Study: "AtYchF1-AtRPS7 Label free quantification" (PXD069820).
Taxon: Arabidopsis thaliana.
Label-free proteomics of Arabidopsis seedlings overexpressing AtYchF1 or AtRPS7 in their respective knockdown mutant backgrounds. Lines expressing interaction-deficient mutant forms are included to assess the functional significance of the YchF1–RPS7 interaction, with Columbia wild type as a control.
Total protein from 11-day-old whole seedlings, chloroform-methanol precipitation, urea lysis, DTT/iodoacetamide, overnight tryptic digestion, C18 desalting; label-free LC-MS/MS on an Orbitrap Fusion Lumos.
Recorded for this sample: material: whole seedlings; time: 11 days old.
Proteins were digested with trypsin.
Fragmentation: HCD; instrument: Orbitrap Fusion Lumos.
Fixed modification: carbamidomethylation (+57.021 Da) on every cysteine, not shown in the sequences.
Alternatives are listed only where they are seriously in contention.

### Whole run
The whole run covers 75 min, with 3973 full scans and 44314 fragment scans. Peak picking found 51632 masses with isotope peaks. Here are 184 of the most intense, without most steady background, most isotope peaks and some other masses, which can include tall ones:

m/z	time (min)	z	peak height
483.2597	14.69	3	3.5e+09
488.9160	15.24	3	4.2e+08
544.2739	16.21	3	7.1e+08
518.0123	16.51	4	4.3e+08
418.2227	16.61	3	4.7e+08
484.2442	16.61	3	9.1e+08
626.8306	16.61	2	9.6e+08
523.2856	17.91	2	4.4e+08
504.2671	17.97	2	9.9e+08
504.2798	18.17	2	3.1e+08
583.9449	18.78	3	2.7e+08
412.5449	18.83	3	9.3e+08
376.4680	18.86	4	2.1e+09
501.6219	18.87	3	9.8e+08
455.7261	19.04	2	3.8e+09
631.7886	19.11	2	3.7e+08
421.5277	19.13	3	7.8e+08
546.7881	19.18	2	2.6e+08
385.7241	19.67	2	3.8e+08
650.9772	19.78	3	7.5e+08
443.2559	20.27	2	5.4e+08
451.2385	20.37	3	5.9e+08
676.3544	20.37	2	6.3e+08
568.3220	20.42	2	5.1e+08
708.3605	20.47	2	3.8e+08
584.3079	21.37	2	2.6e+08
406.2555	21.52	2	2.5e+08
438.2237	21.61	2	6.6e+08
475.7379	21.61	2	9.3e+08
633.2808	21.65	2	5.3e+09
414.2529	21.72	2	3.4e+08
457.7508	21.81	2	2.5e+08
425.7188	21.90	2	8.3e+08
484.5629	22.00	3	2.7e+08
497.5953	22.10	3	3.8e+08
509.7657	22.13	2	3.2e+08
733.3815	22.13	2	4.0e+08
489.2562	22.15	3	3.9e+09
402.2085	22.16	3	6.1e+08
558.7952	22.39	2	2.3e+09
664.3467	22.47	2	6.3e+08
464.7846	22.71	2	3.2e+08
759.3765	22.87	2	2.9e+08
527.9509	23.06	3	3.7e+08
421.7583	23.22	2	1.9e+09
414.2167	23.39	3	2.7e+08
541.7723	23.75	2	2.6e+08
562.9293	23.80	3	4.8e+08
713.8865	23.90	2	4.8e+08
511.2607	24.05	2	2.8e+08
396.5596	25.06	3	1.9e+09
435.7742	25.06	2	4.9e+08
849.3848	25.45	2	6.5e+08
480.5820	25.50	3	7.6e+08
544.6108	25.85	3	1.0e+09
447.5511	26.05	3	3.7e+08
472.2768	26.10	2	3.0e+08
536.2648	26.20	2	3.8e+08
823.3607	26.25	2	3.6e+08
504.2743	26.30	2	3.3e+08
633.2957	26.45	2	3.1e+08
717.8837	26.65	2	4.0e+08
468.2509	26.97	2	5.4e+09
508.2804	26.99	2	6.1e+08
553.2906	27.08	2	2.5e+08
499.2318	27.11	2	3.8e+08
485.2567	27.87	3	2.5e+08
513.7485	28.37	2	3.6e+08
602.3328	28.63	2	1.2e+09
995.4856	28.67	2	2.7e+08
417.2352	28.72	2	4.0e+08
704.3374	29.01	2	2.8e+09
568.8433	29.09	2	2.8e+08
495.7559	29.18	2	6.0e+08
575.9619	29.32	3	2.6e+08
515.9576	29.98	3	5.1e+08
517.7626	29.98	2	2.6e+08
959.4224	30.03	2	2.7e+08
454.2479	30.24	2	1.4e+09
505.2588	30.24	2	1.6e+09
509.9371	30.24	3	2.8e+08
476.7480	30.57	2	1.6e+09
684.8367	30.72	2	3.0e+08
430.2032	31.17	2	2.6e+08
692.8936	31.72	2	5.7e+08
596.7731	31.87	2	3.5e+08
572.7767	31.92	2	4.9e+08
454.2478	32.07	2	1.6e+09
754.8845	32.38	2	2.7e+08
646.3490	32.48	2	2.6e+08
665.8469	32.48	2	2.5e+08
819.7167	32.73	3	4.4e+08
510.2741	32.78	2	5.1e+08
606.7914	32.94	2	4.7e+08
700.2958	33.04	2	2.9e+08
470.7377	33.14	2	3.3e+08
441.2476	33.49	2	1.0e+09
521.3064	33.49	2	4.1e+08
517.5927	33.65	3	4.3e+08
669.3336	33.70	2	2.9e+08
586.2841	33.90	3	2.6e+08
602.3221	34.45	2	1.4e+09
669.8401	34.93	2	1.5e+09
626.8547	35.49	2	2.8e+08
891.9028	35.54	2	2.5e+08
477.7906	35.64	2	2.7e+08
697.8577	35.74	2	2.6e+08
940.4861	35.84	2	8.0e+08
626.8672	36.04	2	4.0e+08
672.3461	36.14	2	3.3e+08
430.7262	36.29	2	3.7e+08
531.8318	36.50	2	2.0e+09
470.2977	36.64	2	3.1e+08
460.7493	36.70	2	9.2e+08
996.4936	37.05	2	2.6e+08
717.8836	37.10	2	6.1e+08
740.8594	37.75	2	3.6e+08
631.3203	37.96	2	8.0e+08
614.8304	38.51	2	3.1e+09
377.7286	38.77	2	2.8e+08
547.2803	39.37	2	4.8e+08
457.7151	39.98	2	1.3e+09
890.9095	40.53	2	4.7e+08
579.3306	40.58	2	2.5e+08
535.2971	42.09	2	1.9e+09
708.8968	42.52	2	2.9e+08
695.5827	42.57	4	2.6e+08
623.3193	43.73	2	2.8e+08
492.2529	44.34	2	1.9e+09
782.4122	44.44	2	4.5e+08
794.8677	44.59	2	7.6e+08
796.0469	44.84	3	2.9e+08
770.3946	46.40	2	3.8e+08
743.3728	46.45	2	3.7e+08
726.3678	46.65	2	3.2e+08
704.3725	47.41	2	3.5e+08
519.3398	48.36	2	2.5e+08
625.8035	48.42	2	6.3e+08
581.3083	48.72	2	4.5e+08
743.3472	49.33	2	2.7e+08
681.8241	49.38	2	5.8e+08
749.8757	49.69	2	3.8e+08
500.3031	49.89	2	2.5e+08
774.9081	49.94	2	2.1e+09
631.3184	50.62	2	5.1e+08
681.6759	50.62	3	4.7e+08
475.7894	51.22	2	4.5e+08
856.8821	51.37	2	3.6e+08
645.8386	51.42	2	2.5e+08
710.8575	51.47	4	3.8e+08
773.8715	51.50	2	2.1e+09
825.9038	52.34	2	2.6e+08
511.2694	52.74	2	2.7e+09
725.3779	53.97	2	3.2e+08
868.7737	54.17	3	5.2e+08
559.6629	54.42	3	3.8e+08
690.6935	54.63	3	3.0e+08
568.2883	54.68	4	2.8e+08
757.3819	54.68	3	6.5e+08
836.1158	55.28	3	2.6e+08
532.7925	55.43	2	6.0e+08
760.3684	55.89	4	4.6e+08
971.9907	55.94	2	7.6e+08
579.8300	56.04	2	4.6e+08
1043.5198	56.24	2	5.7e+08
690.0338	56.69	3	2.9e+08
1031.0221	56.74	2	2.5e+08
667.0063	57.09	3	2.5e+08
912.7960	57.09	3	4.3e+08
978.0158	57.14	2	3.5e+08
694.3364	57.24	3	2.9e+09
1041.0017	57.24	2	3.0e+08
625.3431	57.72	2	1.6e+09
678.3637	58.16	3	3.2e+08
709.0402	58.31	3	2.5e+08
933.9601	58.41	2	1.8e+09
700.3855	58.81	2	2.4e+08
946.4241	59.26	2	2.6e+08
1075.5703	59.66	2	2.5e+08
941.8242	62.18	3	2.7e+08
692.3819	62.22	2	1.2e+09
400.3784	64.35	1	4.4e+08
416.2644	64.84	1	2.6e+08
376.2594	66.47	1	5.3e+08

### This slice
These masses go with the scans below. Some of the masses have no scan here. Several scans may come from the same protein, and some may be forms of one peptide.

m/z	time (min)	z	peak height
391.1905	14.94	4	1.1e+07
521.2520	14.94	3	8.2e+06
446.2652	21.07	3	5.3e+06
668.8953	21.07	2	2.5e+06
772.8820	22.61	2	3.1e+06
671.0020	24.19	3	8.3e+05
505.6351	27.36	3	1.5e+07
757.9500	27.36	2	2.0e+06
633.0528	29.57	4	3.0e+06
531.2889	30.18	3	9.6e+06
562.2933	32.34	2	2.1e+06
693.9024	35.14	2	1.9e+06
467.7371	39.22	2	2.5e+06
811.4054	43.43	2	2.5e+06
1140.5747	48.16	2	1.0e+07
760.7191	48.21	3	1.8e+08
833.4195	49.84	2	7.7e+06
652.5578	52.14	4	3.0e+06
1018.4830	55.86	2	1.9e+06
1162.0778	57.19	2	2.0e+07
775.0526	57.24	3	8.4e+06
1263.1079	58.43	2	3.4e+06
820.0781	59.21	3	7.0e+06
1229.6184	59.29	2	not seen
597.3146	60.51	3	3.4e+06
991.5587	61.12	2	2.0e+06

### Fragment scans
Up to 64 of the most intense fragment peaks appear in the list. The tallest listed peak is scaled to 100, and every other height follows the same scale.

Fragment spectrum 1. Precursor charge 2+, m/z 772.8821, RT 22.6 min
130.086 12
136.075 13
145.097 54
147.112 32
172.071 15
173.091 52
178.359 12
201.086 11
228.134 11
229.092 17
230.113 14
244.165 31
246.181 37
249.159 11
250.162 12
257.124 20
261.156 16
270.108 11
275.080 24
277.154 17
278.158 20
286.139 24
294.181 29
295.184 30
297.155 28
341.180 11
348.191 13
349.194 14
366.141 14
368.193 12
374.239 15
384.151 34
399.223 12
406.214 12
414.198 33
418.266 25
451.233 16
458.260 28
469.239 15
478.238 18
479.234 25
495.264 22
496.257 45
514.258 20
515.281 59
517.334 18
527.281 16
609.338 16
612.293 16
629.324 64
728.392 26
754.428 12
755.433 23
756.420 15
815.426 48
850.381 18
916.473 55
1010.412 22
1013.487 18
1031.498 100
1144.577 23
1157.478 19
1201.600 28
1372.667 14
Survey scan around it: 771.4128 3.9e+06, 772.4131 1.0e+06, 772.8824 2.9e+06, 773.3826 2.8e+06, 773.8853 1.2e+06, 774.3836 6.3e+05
Possible sequences:
- TAGNGLDTSVNGPDVK, 99%
Marked peaks:
ion	m/z
y1	147.112
y2	246.181
y4	458.260
y5	515.281
y6	629.324
y7	728.392
y8	815.426
y9	916.473
y10	1031.498
y11	1144.577
y12	1201.600
y14	1372.667
b2	173.091
b3	230.113
b6	514.258
y1-NH3	130.086
y6-NH3	612.293
y10-H2O	1013.487
b5-NH3	384.151
a2	145.097
internal-GN	172.071
internal-GNG	229.092
internal-GPD	270.108
internal-GLD	286.139
internal-VNGP	368.193

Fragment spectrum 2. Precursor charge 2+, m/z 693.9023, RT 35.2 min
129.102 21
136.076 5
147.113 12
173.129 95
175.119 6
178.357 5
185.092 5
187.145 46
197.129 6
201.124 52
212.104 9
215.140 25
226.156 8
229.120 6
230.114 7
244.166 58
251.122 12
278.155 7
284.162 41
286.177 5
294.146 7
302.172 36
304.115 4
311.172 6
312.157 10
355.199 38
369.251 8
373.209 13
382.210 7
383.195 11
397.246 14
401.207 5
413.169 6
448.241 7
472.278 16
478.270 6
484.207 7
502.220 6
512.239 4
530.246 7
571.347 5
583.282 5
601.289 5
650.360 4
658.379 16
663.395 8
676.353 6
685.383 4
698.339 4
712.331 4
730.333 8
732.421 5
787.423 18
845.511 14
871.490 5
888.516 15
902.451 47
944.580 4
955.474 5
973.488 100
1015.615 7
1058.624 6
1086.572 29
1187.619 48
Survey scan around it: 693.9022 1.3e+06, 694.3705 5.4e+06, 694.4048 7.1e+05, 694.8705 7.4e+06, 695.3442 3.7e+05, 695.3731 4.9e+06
Possible sequences:
- QTVAVGVIK[+43.0058]SVDK, 40%
Marked peaks:
ion	m/z
y1	147.113
y4	448.241
y6	732.421
y8	888.516
y10	1058.624
b2	230.114
y1-H2O	129.102
y8-NH3	871.490
b2-H2O	212.104
b3-H2O	311.172
b3-NH3	312.157
b4-H2O	382.210
b4-NH3	383.195
prec-NH3²⁺	685.383

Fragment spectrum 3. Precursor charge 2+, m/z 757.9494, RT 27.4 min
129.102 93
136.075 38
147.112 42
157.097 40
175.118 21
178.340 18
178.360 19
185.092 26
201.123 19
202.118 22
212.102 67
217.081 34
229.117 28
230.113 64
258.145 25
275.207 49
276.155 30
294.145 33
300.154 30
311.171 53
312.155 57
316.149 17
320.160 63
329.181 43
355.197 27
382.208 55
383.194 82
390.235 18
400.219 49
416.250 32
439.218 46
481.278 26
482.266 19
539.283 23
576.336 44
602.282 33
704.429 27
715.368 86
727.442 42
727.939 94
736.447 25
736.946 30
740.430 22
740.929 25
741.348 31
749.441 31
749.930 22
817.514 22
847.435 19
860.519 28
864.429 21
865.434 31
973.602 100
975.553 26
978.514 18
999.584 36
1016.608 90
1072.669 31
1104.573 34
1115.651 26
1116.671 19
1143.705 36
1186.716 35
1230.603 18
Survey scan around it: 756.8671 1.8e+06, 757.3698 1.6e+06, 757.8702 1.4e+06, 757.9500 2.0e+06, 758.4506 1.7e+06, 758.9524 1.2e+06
Possible sequences:
- QTVAVGVIK[+43.0058]SVDKK, 65%
Marked peaks:
ion	m/z
y1	147.112
y2	275.207
y3	390.235
y5	576.336
y7	860.519
y9	1016.608
y11	1186.716
b2	230.113
b3	329.181
b4	400.219
y1-H2O	129.102
y9-NH3	999.584
b2-H2O	212.102
b3-H2O	311.171
b3-NH3	312.155
b4-H2O	382.208
b4-NH3	383.194
b5-H2O	481.278
b6-NH3	539.283
a2	202.118
prec-NH3²⁺	749.441

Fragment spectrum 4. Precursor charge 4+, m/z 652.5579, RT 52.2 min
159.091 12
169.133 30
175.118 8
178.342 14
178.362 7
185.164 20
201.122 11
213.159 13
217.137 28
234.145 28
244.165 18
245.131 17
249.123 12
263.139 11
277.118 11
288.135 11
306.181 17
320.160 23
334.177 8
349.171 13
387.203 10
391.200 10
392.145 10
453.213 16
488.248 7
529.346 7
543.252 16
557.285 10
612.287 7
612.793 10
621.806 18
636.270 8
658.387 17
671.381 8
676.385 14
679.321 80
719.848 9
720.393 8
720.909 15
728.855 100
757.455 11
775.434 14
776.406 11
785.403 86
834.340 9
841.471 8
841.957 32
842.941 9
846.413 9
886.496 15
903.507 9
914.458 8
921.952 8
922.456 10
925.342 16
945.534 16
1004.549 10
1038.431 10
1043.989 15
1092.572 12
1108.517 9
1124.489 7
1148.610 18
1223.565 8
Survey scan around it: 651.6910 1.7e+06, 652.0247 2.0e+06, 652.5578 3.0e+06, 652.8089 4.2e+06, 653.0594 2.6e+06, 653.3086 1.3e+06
Possible sequences:
- LMFEDECILVDETDRVVGHDSK, 99%
Marked peaks:
ion	m/z
y2	234.145
y3	349.171
y5	543.252
y10²⁺	557.285
y11²⁺	621.806
y12²⁺	679.321
y12³⁺	453.213
y13²⁺	728.855
y14²⁺	785.403
y16²⁺	921.952
y18²⁺	1043.989
y19²⁺	1108.517
b2	245.131
b5	636.270
b7	925.342
b8	1038.431
y13-H2O²⁺	719.848
a2	217.137
internal-LV-CO	185.164
internal-LV	213.159
internal-FE-CO	249.123
internal-FE	277.118
internal-CIL	387.203
internal-FED	392.145
y16²⁺ isotope	922.456

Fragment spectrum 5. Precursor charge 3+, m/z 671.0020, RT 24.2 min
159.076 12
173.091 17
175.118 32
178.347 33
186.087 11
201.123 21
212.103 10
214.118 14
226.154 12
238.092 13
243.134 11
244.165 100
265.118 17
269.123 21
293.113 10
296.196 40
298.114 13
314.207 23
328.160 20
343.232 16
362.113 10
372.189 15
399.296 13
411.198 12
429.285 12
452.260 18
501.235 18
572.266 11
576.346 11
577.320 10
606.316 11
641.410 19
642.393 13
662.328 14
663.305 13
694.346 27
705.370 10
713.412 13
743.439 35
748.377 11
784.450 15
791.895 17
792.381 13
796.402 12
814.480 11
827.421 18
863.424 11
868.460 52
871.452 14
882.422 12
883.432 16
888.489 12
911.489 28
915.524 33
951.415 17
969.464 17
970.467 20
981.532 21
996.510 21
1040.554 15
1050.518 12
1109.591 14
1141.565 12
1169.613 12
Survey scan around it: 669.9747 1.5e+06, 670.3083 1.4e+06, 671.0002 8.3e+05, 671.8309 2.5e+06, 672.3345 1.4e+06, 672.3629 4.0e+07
Possible sequences:
- GTQAASSGGNALQYEFGKPK, 99%
Marked peaks:
ion	m/z
y2	244.165
y4	429.285
y5	576.346
y7	868.460
y8	996.510
y9	1109.591
y14²⁺	748.377
y15²⁺	791.895
y16²⁺	827.421
b2	159.076
y2-H2O	226.154
b3-H2O	269.123
b5-H2O	411.198
internal-TQAA	372.189

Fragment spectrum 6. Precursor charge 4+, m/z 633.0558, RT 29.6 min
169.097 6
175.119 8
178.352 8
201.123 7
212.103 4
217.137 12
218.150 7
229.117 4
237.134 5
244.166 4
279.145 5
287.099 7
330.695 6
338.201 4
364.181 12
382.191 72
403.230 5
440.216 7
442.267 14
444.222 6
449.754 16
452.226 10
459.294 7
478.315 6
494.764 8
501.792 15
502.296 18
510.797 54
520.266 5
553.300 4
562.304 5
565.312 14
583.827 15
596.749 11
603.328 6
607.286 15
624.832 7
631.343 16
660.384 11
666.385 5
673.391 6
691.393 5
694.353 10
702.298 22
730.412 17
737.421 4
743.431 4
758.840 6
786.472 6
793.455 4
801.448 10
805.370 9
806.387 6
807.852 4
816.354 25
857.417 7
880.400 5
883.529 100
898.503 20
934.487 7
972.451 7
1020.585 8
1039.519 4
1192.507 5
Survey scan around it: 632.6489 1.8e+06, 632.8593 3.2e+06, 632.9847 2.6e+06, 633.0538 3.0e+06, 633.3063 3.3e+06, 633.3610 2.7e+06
Possible sequences:
- [+42.0106]-ADEHKHEESSPNLDPAVEVVER, 90%
Marked peaks:
ion	m/z
y1	175.119
y3	403.230
y4	502.296
y5	631.343
y6	730.412
y7	801.448
y8	898.503
y8²⁺	449.754
b10²⁺	596.749
b12²⁺	702.298
b13²⁺	758.840
b14²⁺	816.354
internal-PNLD	440.216
Probable co-eluting peptide: MIHPIVDQLAK, charge 2, m/z 632.86; its peaks: y2 218.150, b3 382.191, y4 459.294, y6 673.391, y7 786.472, y8 883.529, b8 934.487, y9 1020.585

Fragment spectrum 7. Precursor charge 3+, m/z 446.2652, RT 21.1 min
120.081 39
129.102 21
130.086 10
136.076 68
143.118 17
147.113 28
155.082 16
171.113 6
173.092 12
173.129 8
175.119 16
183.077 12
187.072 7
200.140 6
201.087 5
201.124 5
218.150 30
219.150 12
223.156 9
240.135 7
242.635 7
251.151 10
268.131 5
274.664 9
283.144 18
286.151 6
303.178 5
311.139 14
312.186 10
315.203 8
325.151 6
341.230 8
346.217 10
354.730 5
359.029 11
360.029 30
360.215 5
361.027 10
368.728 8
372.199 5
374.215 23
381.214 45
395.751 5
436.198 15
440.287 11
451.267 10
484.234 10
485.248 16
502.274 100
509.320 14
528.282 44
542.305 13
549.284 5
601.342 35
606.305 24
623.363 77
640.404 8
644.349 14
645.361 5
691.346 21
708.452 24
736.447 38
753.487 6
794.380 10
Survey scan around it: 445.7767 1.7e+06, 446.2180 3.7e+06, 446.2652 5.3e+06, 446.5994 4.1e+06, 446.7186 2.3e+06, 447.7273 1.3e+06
Possible sequences:
- ARLPANLVQAQR, 99%
Marked peaks:
ion	m/z
y1	175.119
y2	303.178
y3	374.215
y4	502.274
y5	601.342
b3	341.230
b5	509.320
b6	623.363
b6²⁺	312.186
b7	736.447
b7²⁺	368.728
y2-NH3	286.151
y4-NH3	485.248
b7-NH3²⁺	360.215
a7	708.452
Probable co-eluting peptide: HLSLPPVK, charge 2, m/z 445.78; its peaks: y1 147.113, b2 251.151, y4 440.287, b4 451.267, y6 640.404, y7 753.487

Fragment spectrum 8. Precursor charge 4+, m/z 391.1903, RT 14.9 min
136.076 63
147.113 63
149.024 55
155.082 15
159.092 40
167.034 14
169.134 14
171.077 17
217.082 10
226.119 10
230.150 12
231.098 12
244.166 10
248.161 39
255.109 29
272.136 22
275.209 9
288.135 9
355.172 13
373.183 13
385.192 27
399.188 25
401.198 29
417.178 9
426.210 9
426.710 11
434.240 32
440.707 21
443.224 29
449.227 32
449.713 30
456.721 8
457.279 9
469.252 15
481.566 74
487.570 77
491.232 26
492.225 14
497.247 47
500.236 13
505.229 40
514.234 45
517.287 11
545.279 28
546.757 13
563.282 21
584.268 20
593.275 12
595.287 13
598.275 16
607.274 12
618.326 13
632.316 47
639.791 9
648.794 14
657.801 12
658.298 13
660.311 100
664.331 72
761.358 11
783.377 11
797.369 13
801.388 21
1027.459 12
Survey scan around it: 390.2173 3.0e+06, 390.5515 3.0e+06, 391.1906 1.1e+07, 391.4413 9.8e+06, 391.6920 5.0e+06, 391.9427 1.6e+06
Possible sequences:
- TDRPGAYHTEWTK, 99%
Marked peaks:
ion	m/z
y1	147.113
y2	248.161
y3	434.240
y4	563.282
y5	664.331
y6	801.388
y6²⁺	401.198
y9²⁺	546.757
y10²⁺	595.287
y11³⁺	449.227
y12³⁺	487.570
b2	217.082
b3	373.183
b7	761.358
b8²⁺	449.713
b9²⁺	500.236
b11²⁺	657.801
y2-H2O	230.150
y6-H2O	783.377
b3-H2O	355.172
b8-H2O²⁺	440.707
b9-H2O²⁺	491.232
b11-H2O²⁺	648.794
internal-PG	155.082
internal-PGA	226.119
internal-TE	231.098
internal-DR	272.136
internal-WT	288.135
internal-TEW	417.178
internal-DRPG	426.210
Imm-Y	136.076
Imm-W	159.092
b11²⁺ isotope	658.298

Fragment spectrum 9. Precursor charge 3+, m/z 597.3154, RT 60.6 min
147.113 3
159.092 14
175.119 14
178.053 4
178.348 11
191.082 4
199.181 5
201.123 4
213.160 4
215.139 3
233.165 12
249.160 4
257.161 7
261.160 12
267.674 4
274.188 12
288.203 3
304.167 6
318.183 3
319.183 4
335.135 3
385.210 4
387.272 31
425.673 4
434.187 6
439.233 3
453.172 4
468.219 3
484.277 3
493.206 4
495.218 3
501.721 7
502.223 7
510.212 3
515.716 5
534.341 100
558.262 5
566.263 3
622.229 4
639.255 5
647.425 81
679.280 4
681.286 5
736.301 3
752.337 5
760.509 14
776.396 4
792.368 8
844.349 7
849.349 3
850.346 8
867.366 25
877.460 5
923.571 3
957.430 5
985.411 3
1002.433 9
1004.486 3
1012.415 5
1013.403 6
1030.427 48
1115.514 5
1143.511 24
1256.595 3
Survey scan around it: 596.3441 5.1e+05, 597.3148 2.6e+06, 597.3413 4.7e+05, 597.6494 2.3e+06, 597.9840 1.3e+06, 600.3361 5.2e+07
Possible sequences:
- WGEHELDYLLFIVR, 99%
Marked peaks:
ion	m/z
y1	175.119
y2	274.188
y3	387.272
y4	534.341
y4²⁺	267.674
y5	647.425
y6	760.509
y7	923.571
b4	510.212
b5	639.255
b6	752.337
b7	867.366
b7²⁺	434.187
b8	1030.427
b8²⁺	515.716
b9	1143.511
b10	1256.595
y2-NH3	257.161
b7-H2O	849.349
b8-H2O	1012.415
a8	1002.433
a9	1115.514
internal-IV	213.160
internal-LF-CO	233.165
internal-LF	261.160
internal-GEHE	453.172
internal-HELD	495.218
Imm-W	159.092

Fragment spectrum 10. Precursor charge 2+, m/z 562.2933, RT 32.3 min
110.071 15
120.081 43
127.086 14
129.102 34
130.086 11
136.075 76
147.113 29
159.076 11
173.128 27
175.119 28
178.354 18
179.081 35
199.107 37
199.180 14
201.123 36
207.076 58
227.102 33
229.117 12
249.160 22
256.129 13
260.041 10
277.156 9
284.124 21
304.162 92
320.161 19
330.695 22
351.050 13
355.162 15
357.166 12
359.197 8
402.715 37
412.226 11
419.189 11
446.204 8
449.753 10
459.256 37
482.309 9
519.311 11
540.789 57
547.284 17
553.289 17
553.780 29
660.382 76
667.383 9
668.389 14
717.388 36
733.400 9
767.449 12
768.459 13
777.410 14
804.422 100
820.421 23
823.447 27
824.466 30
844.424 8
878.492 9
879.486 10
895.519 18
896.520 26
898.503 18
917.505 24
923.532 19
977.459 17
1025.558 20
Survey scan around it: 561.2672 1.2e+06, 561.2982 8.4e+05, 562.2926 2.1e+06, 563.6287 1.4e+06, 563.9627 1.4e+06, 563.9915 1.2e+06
Possible sequences:
- [+43.0058]-YLSGLKDER, 85%
Marked peaks:
ion	m/z
y1	175.119
y2	304.162
y3	419.189
y4	547.284
y6	717.388
y6²⁺	359.197
y7	804.422
y7²⁺	402.715
y8	917.505
y8²⁺	459.256
b1	207.076
b2	320.161
b7	820.421
b4-H2O	446.204
a1	179.081
prec-H2O²⁺	553.289
prec-NH3²⁺	553.780
internal-LS-CO	173.128
internal-LS	201.123
Imm-Y	136.075

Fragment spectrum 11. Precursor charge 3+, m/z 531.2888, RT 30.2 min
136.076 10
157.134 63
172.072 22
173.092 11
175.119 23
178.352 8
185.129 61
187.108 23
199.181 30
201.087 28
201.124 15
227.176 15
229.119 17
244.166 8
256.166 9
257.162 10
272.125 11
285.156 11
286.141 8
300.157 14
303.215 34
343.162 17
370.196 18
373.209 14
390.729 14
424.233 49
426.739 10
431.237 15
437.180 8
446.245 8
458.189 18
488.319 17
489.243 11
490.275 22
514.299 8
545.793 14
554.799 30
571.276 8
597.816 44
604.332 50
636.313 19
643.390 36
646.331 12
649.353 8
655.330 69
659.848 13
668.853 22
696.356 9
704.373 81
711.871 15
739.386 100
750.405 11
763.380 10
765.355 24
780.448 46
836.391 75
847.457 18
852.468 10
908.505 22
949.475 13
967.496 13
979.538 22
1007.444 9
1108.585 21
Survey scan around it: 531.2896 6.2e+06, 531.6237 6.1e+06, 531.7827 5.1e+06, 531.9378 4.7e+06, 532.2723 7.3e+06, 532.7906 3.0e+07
Possible sequences: unknown
A peptide near this m/z would explain some peaks: LLAEFENAR, charge 2, m/z 531.78; its peaks: y1 175.119, b2 227.176, y4 489.243, y5 636.313, y6 765.355, y7 836.391, y8 949.475

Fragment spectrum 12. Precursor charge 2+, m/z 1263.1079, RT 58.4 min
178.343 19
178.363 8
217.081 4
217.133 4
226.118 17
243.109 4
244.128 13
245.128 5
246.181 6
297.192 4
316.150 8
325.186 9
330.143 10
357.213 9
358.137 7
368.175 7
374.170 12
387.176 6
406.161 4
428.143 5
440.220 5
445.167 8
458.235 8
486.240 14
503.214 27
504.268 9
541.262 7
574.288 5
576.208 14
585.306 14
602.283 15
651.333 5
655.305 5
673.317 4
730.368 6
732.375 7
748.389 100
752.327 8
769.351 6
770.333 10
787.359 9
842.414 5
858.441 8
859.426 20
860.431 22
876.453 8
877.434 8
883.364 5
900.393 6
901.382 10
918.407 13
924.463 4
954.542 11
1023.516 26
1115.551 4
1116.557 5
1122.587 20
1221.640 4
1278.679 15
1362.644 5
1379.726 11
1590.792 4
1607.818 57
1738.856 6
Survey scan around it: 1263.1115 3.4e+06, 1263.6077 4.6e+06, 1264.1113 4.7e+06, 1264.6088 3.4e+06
Possible sequences:
- MVHNGIEYGDMQLISEAYDVLK, 60%
Marked peaks:
ion	m/z
y8	924.463
y11	1278.679
b3	368.175
b16-H2O²⁺	900.393

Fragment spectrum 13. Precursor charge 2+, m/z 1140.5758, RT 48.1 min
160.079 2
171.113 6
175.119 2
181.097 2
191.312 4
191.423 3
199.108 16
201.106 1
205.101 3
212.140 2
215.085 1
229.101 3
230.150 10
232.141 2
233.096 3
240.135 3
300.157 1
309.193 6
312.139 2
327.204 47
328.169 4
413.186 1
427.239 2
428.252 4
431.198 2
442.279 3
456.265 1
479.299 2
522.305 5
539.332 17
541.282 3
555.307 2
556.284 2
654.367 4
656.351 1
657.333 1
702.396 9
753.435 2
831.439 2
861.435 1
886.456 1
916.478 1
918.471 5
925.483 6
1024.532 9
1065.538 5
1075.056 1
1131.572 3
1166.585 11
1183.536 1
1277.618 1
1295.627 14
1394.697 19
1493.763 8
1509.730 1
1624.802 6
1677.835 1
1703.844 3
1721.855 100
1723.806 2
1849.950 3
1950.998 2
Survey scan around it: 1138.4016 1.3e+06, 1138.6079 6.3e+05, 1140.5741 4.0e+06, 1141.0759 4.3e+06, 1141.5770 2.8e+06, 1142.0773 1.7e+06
Possible sequences:
- MTPTKPMVVETFSEYPPLGR, 99%
Marked peaks:
ion	m/z
y1	175.119
y2	232.141
y4	442.279
y5	539.332
y6	702.396
y7	831.439
y8	918.471
y9	1065.538
y10	1166.585
y11	1295.627
y12	1394.697
y13	1493.763
y14	1624.802
y15	1721.855
y15²⁺	861.435
y16	1849.950
y16²⁺	925.483
y17	1950.998
y18²⁺	1024.532
y19²⁺	1075.056
b2	233.096
b4	431.198
b6	656.351
b8	886.456
y5-NH3	522.305
y11-H2O	1277.618
y15-H2O	1703.844
y16-H2O²⁺	916.478
b2-H2O	215.085
b3-H2O	312.139
b4-H2O	413.186
b5-H2O	541.282
b15-H2O	1723.806
a2	205.101
prec-H2O²⁺	1131.572
internal-LG	171.113
internal-TP-H2O	181.097
internal-TP	199.108
internal-PM-CO	201.106
internal-TK-H2O	212.140
internal-PM	229.101
internal-TK	230.150
internal-TPT	300.157
internal-PTK-H2O	309.193
internal-PTK	327.204
internal-PMV	328.169
internal-PMVV	427.239
internal-TPTK	428.252
internal-KPMV	456.265
internal-PMVVE	556.284
internal-PTKPMV	654.367
internal-PMVVET	657.333

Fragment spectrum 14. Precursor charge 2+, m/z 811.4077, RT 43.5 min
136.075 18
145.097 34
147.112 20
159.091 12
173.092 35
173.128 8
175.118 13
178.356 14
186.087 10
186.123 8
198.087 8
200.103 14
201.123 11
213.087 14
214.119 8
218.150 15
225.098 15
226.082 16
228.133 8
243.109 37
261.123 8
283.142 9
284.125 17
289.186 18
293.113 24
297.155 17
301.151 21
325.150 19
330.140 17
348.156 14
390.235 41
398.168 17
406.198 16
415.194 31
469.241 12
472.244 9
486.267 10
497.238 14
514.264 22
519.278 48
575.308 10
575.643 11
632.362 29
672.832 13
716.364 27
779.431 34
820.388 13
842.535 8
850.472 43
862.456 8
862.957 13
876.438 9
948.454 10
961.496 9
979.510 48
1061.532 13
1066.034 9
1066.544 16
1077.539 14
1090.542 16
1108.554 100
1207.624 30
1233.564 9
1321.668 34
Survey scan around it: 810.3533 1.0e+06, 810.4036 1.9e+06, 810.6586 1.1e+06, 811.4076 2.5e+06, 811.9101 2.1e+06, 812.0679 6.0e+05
Possible sequences:
- TAQNVEEAFIETAAK, 99%
Marked peaks:
ion	m/z
y1	147.112
y2	218.150
y3	289.186
y4	390.235
y5	519.278
y6	632.362
y7	779.431
y8	850.472
y9	979.510
y10	1108.554
y11	1207.624
y12	1321.668
b2	173.092
b3	301.151
b4	415.194
b5	514.264
y2-NH3	201.123
y9-H2O	961.496
y10-H2O	1090.542
y13-H2O²⁺	716.364
b3-H2O	283.142
b3-NH3	284.125
b4-NH3	398.168
b5-NH3	497.238
a2	145.097
a5	486.267
internal-NV-CO	186.123
internal-AQ	200.103
internal-NV	214.119
internal-QN	243.109
internal-EAF	348.156

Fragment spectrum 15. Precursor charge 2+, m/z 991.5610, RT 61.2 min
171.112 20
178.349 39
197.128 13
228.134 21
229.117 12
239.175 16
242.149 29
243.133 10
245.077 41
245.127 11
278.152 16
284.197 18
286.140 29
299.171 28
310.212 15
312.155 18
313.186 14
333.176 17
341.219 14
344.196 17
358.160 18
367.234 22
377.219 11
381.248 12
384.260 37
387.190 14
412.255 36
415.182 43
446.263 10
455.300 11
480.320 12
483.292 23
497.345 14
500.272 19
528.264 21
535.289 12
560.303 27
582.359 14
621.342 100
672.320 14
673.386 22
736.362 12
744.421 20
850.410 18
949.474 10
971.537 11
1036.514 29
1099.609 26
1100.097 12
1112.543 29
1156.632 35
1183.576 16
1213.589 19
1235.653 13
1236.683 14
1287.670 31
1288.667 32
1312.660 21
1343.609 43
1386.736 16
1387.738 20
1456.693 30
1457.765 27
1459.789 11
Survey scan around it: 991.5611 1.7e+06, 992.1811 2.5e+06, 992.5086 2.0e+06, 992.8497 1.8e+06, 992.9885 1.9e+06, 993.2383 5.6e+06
Possible sequences:
- IGLAGLAVMGQNLALNIADK, 99%
Marked peaks:
ion	m/z
y3	333.176
y4	446.263
y5	560.303
y6	673.386
y7	744.421
y10	1099.609
y11	1156.632
y12	1287.670
y13	1386.736
y14	1457.765
b2	171.112
b3	284.197
b5	412.255
a5	384.260
internal-GLA	242.149
internal-NLA	299.171
internal-AGLA	313.186
internal-LNI	341.219
y12 isotope	1288.667
y13 isotope	1387.738
Probable co-eluting peptide: GIDEIICFSVNDPFVMK, charge 2, m/z 992.49; its peaks: y2 278.152, b3 286.140, y3 377.219, b4 415.182, b5 528.264, y5 621.342, y7 850.410, y8 949.474, y9 1036.514, y10 1183.576, y11 1343.609, y12 1456.693

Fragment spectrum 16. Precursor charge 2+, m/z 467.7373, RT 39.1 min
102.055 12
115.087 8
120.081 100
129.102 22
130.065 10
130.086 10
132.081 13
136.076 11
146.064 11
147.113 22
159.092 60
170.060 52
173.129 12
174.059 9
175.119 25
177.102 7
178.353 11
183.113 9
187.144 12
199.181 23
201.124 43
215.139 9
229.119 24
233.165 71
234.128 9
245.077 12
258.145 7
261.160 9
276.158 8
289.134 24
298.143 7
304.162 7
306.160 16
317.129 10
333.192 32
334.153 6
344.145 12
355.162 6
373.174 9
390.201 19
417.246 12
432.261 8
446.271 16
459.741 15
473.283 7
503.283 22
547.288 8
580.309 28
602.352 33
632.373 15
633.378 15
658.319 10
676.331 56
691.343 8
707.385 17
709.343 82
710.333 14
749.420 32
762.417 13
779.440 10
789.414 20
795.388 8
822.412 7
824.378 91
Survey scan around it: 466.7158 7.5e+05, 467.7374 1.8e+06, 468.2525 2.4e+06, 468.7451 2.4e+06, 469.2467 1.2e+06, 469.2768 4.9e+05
Possible sequences:
- [+42.0106]-MESVALSR, 75%
Marked peaks:
ion	m/z
y1	175.119
y4	446.271
y6	632.373
b1	174.059
a1	146.064
Imm-E	102.055

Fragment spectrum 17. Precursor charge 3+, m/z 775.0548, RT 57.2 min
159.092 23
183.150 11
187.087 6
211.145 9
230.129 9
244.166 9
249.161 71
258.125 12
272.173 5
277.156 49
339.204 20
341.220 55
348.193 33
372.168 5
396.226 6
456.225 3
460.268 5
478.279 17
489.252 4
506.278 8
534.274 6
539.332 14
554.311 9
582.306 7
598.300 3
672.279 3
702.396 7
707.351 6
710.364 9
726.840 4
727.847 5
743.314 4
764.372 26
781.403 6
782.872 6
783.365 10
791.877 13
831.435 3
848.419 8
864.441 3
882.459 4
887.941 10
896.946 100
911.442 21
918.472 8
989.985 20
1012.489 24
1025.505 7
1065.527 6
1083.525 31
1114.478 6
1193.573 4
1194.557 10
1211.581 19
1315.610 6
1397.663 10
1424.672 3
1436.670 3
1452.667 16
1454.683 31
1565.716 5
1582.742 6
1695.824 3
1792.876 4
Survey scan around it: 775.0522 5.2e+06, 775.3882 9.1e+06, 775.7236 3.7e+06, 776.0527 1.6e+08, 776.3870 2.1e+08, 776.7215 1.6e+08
Possible sequences:
- [+43.0058]-MTPTKPMVVETFSEYPPLGR, 35%
Marked peaks:
ion	m/z
y5	539.332
y6	702.396
y7	831.435
y8	918.472
y9	1065.527
b17²⁺	989.985
b8-H2O	911.442
b8-H2O²⁺	456.225

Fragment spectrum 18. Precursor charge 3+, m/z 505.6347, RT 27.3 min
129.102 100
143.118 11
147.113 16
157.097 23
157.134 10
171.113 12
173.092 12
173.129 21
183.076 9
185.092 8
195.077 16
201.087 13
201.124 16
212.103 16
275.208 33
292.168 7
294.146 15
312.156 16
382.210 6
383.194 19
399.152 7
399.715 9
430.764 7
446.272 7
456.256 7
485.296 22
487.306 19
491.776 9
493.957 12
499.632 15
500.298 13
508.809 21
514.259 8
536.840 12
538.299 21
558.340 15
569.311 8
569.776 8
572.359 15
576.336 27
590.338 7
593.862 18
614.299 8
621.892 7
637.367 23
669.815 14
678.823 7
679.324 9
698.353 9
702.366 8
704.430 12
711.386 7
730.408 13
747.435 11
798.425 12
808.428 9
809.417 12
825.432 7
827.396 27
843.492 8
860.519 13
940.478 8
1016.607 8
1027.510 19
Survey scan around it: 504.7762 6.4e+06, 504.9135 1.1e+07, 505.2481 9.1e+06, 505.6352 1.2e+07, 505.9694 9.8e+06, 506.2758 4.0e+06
Possible sequences:
- QTVAVGVIK[+43.0058]SVDKK, 90%
Marked peaks:
ion	m/z
y1	147.113
y2	275.208
y5	576.336
y6	747.435
y7	860.519
y7²⁺	430.764
y9	1016.607
y9²⁺	508.809
y10²⁺	558.340
y11²⁺	593.862
y1-H2O	129.102
y6-NH3	730.408
y7-NH3	843.492
y9-NH3²⁺	500.298
b2-H2O	212.103
b3-NH3	312.156
b4-H2O	382.210
b4-NH3	383.194
b6-H2O	538.299
b7-H2O	637.367
prec-H2O³⁺	499.632

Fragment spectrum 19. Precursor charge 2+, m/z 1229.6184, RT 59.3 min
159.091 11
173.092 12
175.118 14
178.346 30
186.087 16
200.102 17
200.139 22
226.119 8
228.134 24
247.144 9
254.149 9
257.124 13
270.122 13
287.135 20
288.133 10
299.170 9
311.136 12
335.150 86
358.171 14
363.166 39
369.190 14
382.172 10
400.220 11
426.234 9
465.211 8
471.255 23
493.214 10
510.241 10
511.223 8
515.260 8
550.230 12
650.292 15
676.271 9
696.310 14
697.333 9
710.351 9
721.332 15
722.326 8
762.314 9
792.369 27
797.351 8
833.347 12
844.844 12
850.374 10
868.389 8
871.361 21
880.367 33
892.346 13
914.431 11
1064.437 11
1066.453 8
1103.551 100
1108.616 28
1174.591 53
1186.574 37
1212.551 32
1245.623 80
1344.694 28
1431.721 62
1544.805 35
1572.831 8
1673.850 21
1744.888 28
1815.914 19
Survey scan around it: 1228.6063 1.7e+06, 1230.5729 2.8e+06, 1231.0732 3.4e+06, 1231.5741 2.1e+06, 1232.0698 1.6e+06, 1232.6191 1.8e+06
Possible sequences:
- WTVQQAAELSVAAPTIAASLDCR, 90%
Marked peaks:
ion	m/z
y1	175.118
y2	335.150
y5	650.292
y6	721.332
y7	792.369
y10	1103.551
y11	1174.591
y12	1245.623
y13	1344.694
y14	1431.721
y15	1544.805
y16	1673.850
y17	1744.888
y18	1815.914
b2	288.133
b4	515.260
b8	914.431
b2-H2O	270.122
b3-H2O	369.190
b6-NH3	697.333
internal-QA	200.102
internal-VQ-CO	200.139
internal-VQ	228.134
internal-QQ	257.124
Imm-W	159.091

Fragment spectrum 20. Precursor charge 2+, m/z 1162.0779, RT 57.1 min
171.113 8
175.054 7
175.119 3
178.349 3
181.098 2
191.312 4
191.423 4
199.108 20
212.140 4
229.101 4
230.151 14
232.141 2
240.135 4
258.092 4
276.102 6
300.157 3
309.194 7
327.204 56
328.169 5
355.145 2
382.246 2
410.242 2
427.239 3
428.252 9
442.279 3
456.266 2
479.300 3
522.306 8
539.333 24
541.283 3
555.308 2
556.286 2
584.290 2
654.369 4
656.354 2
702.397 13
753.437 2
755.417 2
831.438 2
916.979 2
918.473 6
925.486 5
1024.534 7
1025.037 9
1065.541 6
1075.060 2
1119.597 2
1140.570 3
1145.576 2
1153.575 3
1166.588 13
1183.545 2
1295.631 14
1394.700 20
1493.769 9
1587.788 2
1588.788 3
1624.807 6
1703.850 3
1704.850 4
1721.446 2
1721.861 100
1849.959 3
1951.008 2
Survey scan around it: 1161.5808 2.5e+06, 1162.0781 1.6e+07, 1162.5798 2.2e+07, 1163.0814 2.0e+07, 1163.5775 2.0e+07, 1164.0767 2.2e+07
Relative to scan 13, this peptide measures about 43.00 Da heavier. The peaks in common include scan 13's y13, y14, y15, y16, y16²⁺, y17, y18²⁺ and y19²⁺. Moved by the same mass: scan 13's b2 to 276.102.
Possible sequences:
- [+43.0058]-MTPTKPMVVETFSEYPPLGR, 90%
Marked peaks:
ion	m/z
y1	175.119
y2	232.141
y4	442.279
y5	539.333
y6	702.397
y7	831.438
y8	918.473
y9	1065.541
y10	1166.588
y11	1295.631
y12	1394.700
y13	1493.769
y14	1624.807
y15	1721.861
y16	1849.959
y16²⁺	925.486
y17	1951.008
y18²⁺	1024.534
y19²⁺	1075.060
b1	175.054
b2	276.102
y5-NH3	522.306
y15-H2O	1703.850
y15-NH3	1704.850
b2-H2O	258.092
b3-H2O	355.145
b5-H2O	584.290
prec-NH3²⁺	1153.575
internal-LG	171.113
internal-TP-H2O	181.098
internal-TP	199.108
internal-TK-H2O	212.140
internal-PM	229.101
internal-TK	230.151
internal-TPT	300.157
internal-PTK-H2O	309.194
internal-PTK	327.204
internal-PMV	328.169
internal-PMVV	427.239
internal-TPTK	428.252
internal-KPMV	456.266
internal-PMVVE	556.286
internal-PTKPMV	654.369
y18²⁺ isotope	1025.037

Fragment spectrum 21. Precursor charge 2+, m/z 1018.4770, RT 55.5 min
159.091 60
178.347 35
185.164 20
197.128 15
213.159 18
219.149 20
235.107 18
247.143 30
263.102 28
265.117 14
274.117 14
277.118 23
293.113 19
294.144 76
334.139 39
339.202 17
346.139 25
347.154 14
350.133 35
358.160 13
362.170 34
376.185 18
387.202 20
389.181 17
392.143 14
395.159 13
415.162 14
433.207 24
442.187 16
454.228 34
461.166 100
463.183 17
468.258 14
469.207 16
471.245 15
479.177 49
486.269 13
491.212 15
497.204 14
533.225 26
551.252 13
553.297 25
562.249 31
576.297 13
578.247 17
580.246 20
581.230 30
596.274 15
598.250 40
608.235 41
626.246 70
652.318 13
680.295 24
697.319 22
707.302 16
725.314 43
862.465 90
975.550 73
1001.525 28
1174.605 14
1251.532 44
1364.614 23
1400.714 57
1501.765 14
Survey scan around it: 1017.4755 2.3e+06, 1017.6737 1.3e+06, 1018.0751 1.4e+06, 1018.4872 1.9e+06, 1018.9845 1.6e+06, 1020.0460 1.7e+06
Possible sequences:
- VLWSWIGESDSEASDVQK, 70%
Marked peaks:
ion	m/z
y5	576.297
y12	1251.532
y13	1364.614
b2	213.159
b4	486.269
b4-H2O	468.258
a2	185.164
Imm-W	159.091

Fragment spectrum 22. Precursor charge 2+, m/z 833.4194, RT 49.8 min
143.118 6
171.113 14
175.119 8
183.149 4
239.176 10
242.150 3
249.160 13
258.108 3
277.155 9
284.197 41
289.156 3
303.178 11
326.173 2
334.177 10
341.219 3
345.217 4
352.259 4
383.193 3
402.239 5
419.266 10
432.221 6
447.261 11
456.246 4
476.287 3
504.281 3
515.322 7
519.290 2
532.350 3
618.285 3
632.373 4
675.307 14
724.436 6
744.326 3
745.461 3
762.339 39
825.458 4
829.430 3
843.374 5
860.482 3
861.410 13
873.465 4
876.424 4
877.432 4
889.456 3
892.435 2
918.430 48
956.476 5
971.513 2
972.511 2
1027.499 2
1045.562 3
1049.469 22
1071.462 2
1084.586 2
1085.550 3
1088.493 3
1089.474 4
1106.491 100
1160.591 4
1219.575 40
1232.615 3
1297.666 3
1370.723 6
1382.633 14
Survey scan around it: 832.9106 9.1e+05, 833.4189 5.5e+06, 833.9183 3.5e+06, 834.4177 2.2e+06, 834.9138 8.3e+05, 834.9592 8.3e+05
Possible sequences:
- GLLYLGMGVSGGEEGAR, 99%
Marked peaks:
ion	m/z
y1	175.119
y3	303.178
y4	432.221
y6	618.285
y7	675.307
y8	762.339
y9	861.410
y10	918.430
y11	1049.469
y12	1106.491
y13	1219.575
y14	1382.633
b2	171.113
b3	284.197
b4	447.261
y8-H2O	744.326
y12-NH3	1089.474
a2	143.118
a4	419.266
internal-LY-CO	249.160
internal-EGA	258.108
internal-LY	277.155
internal-YLG	334.177

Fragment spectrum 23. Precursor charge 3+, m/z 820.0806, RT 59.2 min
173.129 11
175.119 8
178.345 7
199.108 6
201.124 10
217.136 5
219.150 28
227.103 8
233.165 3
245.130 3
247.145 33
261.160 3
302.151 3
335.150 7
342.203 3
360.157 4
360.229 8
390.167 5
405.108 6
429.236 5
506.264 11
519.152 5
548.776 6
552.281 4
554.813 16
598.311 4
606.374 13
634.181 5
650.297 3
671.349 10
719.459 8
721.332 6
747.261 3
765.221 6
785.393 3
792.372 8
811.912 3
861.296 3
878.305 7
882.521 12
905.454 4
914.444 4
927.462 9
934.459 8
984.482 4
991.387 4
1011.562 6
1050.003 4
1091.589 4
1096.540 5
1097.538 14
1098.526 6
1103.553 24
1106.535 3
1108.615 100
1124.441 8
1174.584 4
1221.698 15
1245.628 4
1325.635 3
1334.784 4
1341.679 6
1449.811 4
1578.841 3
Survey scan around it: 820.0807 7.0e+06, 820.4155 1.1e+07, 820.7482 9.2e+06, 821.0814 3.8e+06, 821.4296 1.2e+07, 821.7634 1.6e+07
The same neutral mass as scan 19, at another charge and at about the same time. Shared peaks include that scan's y1, y2, y5, y6, y7, y10, y11 and y12.
Possible sequences:
- WTVQQAAELSVAAPTIAASLDCR, 90%
Marked peaks:
ion	m/z
y1	175.119
y2	335.150
y5	650.297
y6	721.332
y7	792.372
y8	905.454
y10	1103.553
y10²⁺	552.281
y11	1174.584
y12	1245.628
b7	785.393
b8	914.444
b10-H2O	1096.540
b10-NH3	1097.538

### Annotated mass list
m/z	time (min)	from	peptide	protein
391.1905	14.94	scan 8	TDRPGAYHTEWTK	PGD3 (or a close relative)
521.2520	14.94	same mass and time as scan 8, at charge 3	TDRPGAYHTEWTK	PGD3 (or a close relative)
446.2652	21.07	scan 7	ARLPANLVQAQR	PGD3 (or a close relative)
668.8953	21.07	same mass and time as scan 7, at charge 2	ARLPANLVQAQR	PGD3 (or a close relative)
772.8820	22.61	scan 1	TAGNGLDTSVNGPDVK	BFRUCT4
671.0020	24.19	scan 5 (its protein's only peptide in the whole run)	GTQAASSGGNALQYEFGKPK	Nucleoporin-like protein (F4K465) (rests on one peptide)
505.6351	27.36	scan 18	QTVAVGVIK[+43.0058]SVDKK	A1
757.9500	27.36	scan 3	QTVAVGVIK[+43.0058]SVDKK (uncertain)	A1, if the peptide is right
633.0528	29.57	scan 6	[+42.0106]-ADEHKHEESSPNLDPAVEVVER	RTNLB2
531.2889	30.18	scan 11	not assigned	-
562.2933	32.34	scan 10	[+43.0058]-YLSGLKDER	PGD3 (or a close relative)
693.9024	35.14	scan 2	QTVAVGVIK[+43.0058]SVDK (only a guess)	A1, if the peptide is right
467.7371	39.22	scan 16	[+42.0106]-MESVALSR (uncertain)	PGD3, if the peptide is right
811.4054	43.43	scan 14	TAQNVEEAFIETAAK	RABB1B
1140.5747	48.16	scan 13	MTPTKPMVVETFSEYPPLGR	A1
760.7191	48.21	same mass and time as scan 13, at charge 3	MTPTKPMVVETFSEYPPLGR	A1
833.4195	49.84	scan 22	GLLYLGMGVSGGEEGAR	PGD3 (or a close relative)
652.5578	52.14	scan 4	LMFEDECILVDETDRVVGHDSK	IPP2
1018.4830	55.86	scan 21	VLWSWIGESDSEASDVQK (uncertain)	BFRUCT4, if the peptide is right
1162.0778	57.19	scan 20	[+43.0058]-MTPTKPMVVETFSEYPPLGR	A1
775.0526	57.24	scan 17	[+43.0058]-MTPTKPMVVETFSEYPPLGR (only a guess)	A1, if the peptide is right
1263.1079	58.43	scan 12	MVHNGIEYGDMQLISEAYDVLK (uncertain)	PGD3 (or a close relative), if the peptide is right
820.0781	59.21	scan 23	WTVQQAAELSVAAPTIAASLDCR	PGD3 (or a close relative)
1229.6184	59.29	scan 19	WTVQQAAELSVAAPTIAASLDCR	PGD3 (or a close relative)
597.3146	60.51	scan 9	WGEHELDYLLFIVR	IPP2
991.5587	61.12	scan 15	IGLAGLAVMGQNLALNIADK	PGD3

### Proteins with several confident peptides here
- Scans 4 and 9: 2 peptides of Isopentenyl-diphosphate Delta-isomerase II, chloroplastic (IPP2, Q42553). These scans cover residues 67-88 and 197-210 of its 284 residues.
- Scans 7, 8, 10, 15, 19, 22 and 23: 6 peptides of 6-phosphogluconate dehydrogenase, decarboxylating 3, chloroplastic (PGD3, Q9FFR3). These scans cover residues 9-28, 125-141, 271-302, 447-458 and 469-481 of its 487 residues. 5 of the peptides could also come from a close relative. Scans 12 and 16 may belong here too.
- Scans 13, 18 and 20: 2 peptides of Elongation factor 1-alpha 1 (A1, P0DH99). These scans cover residues 392-411 and 419-432 of its 449 residues. Scans 2, 3 and 17 may belong here too.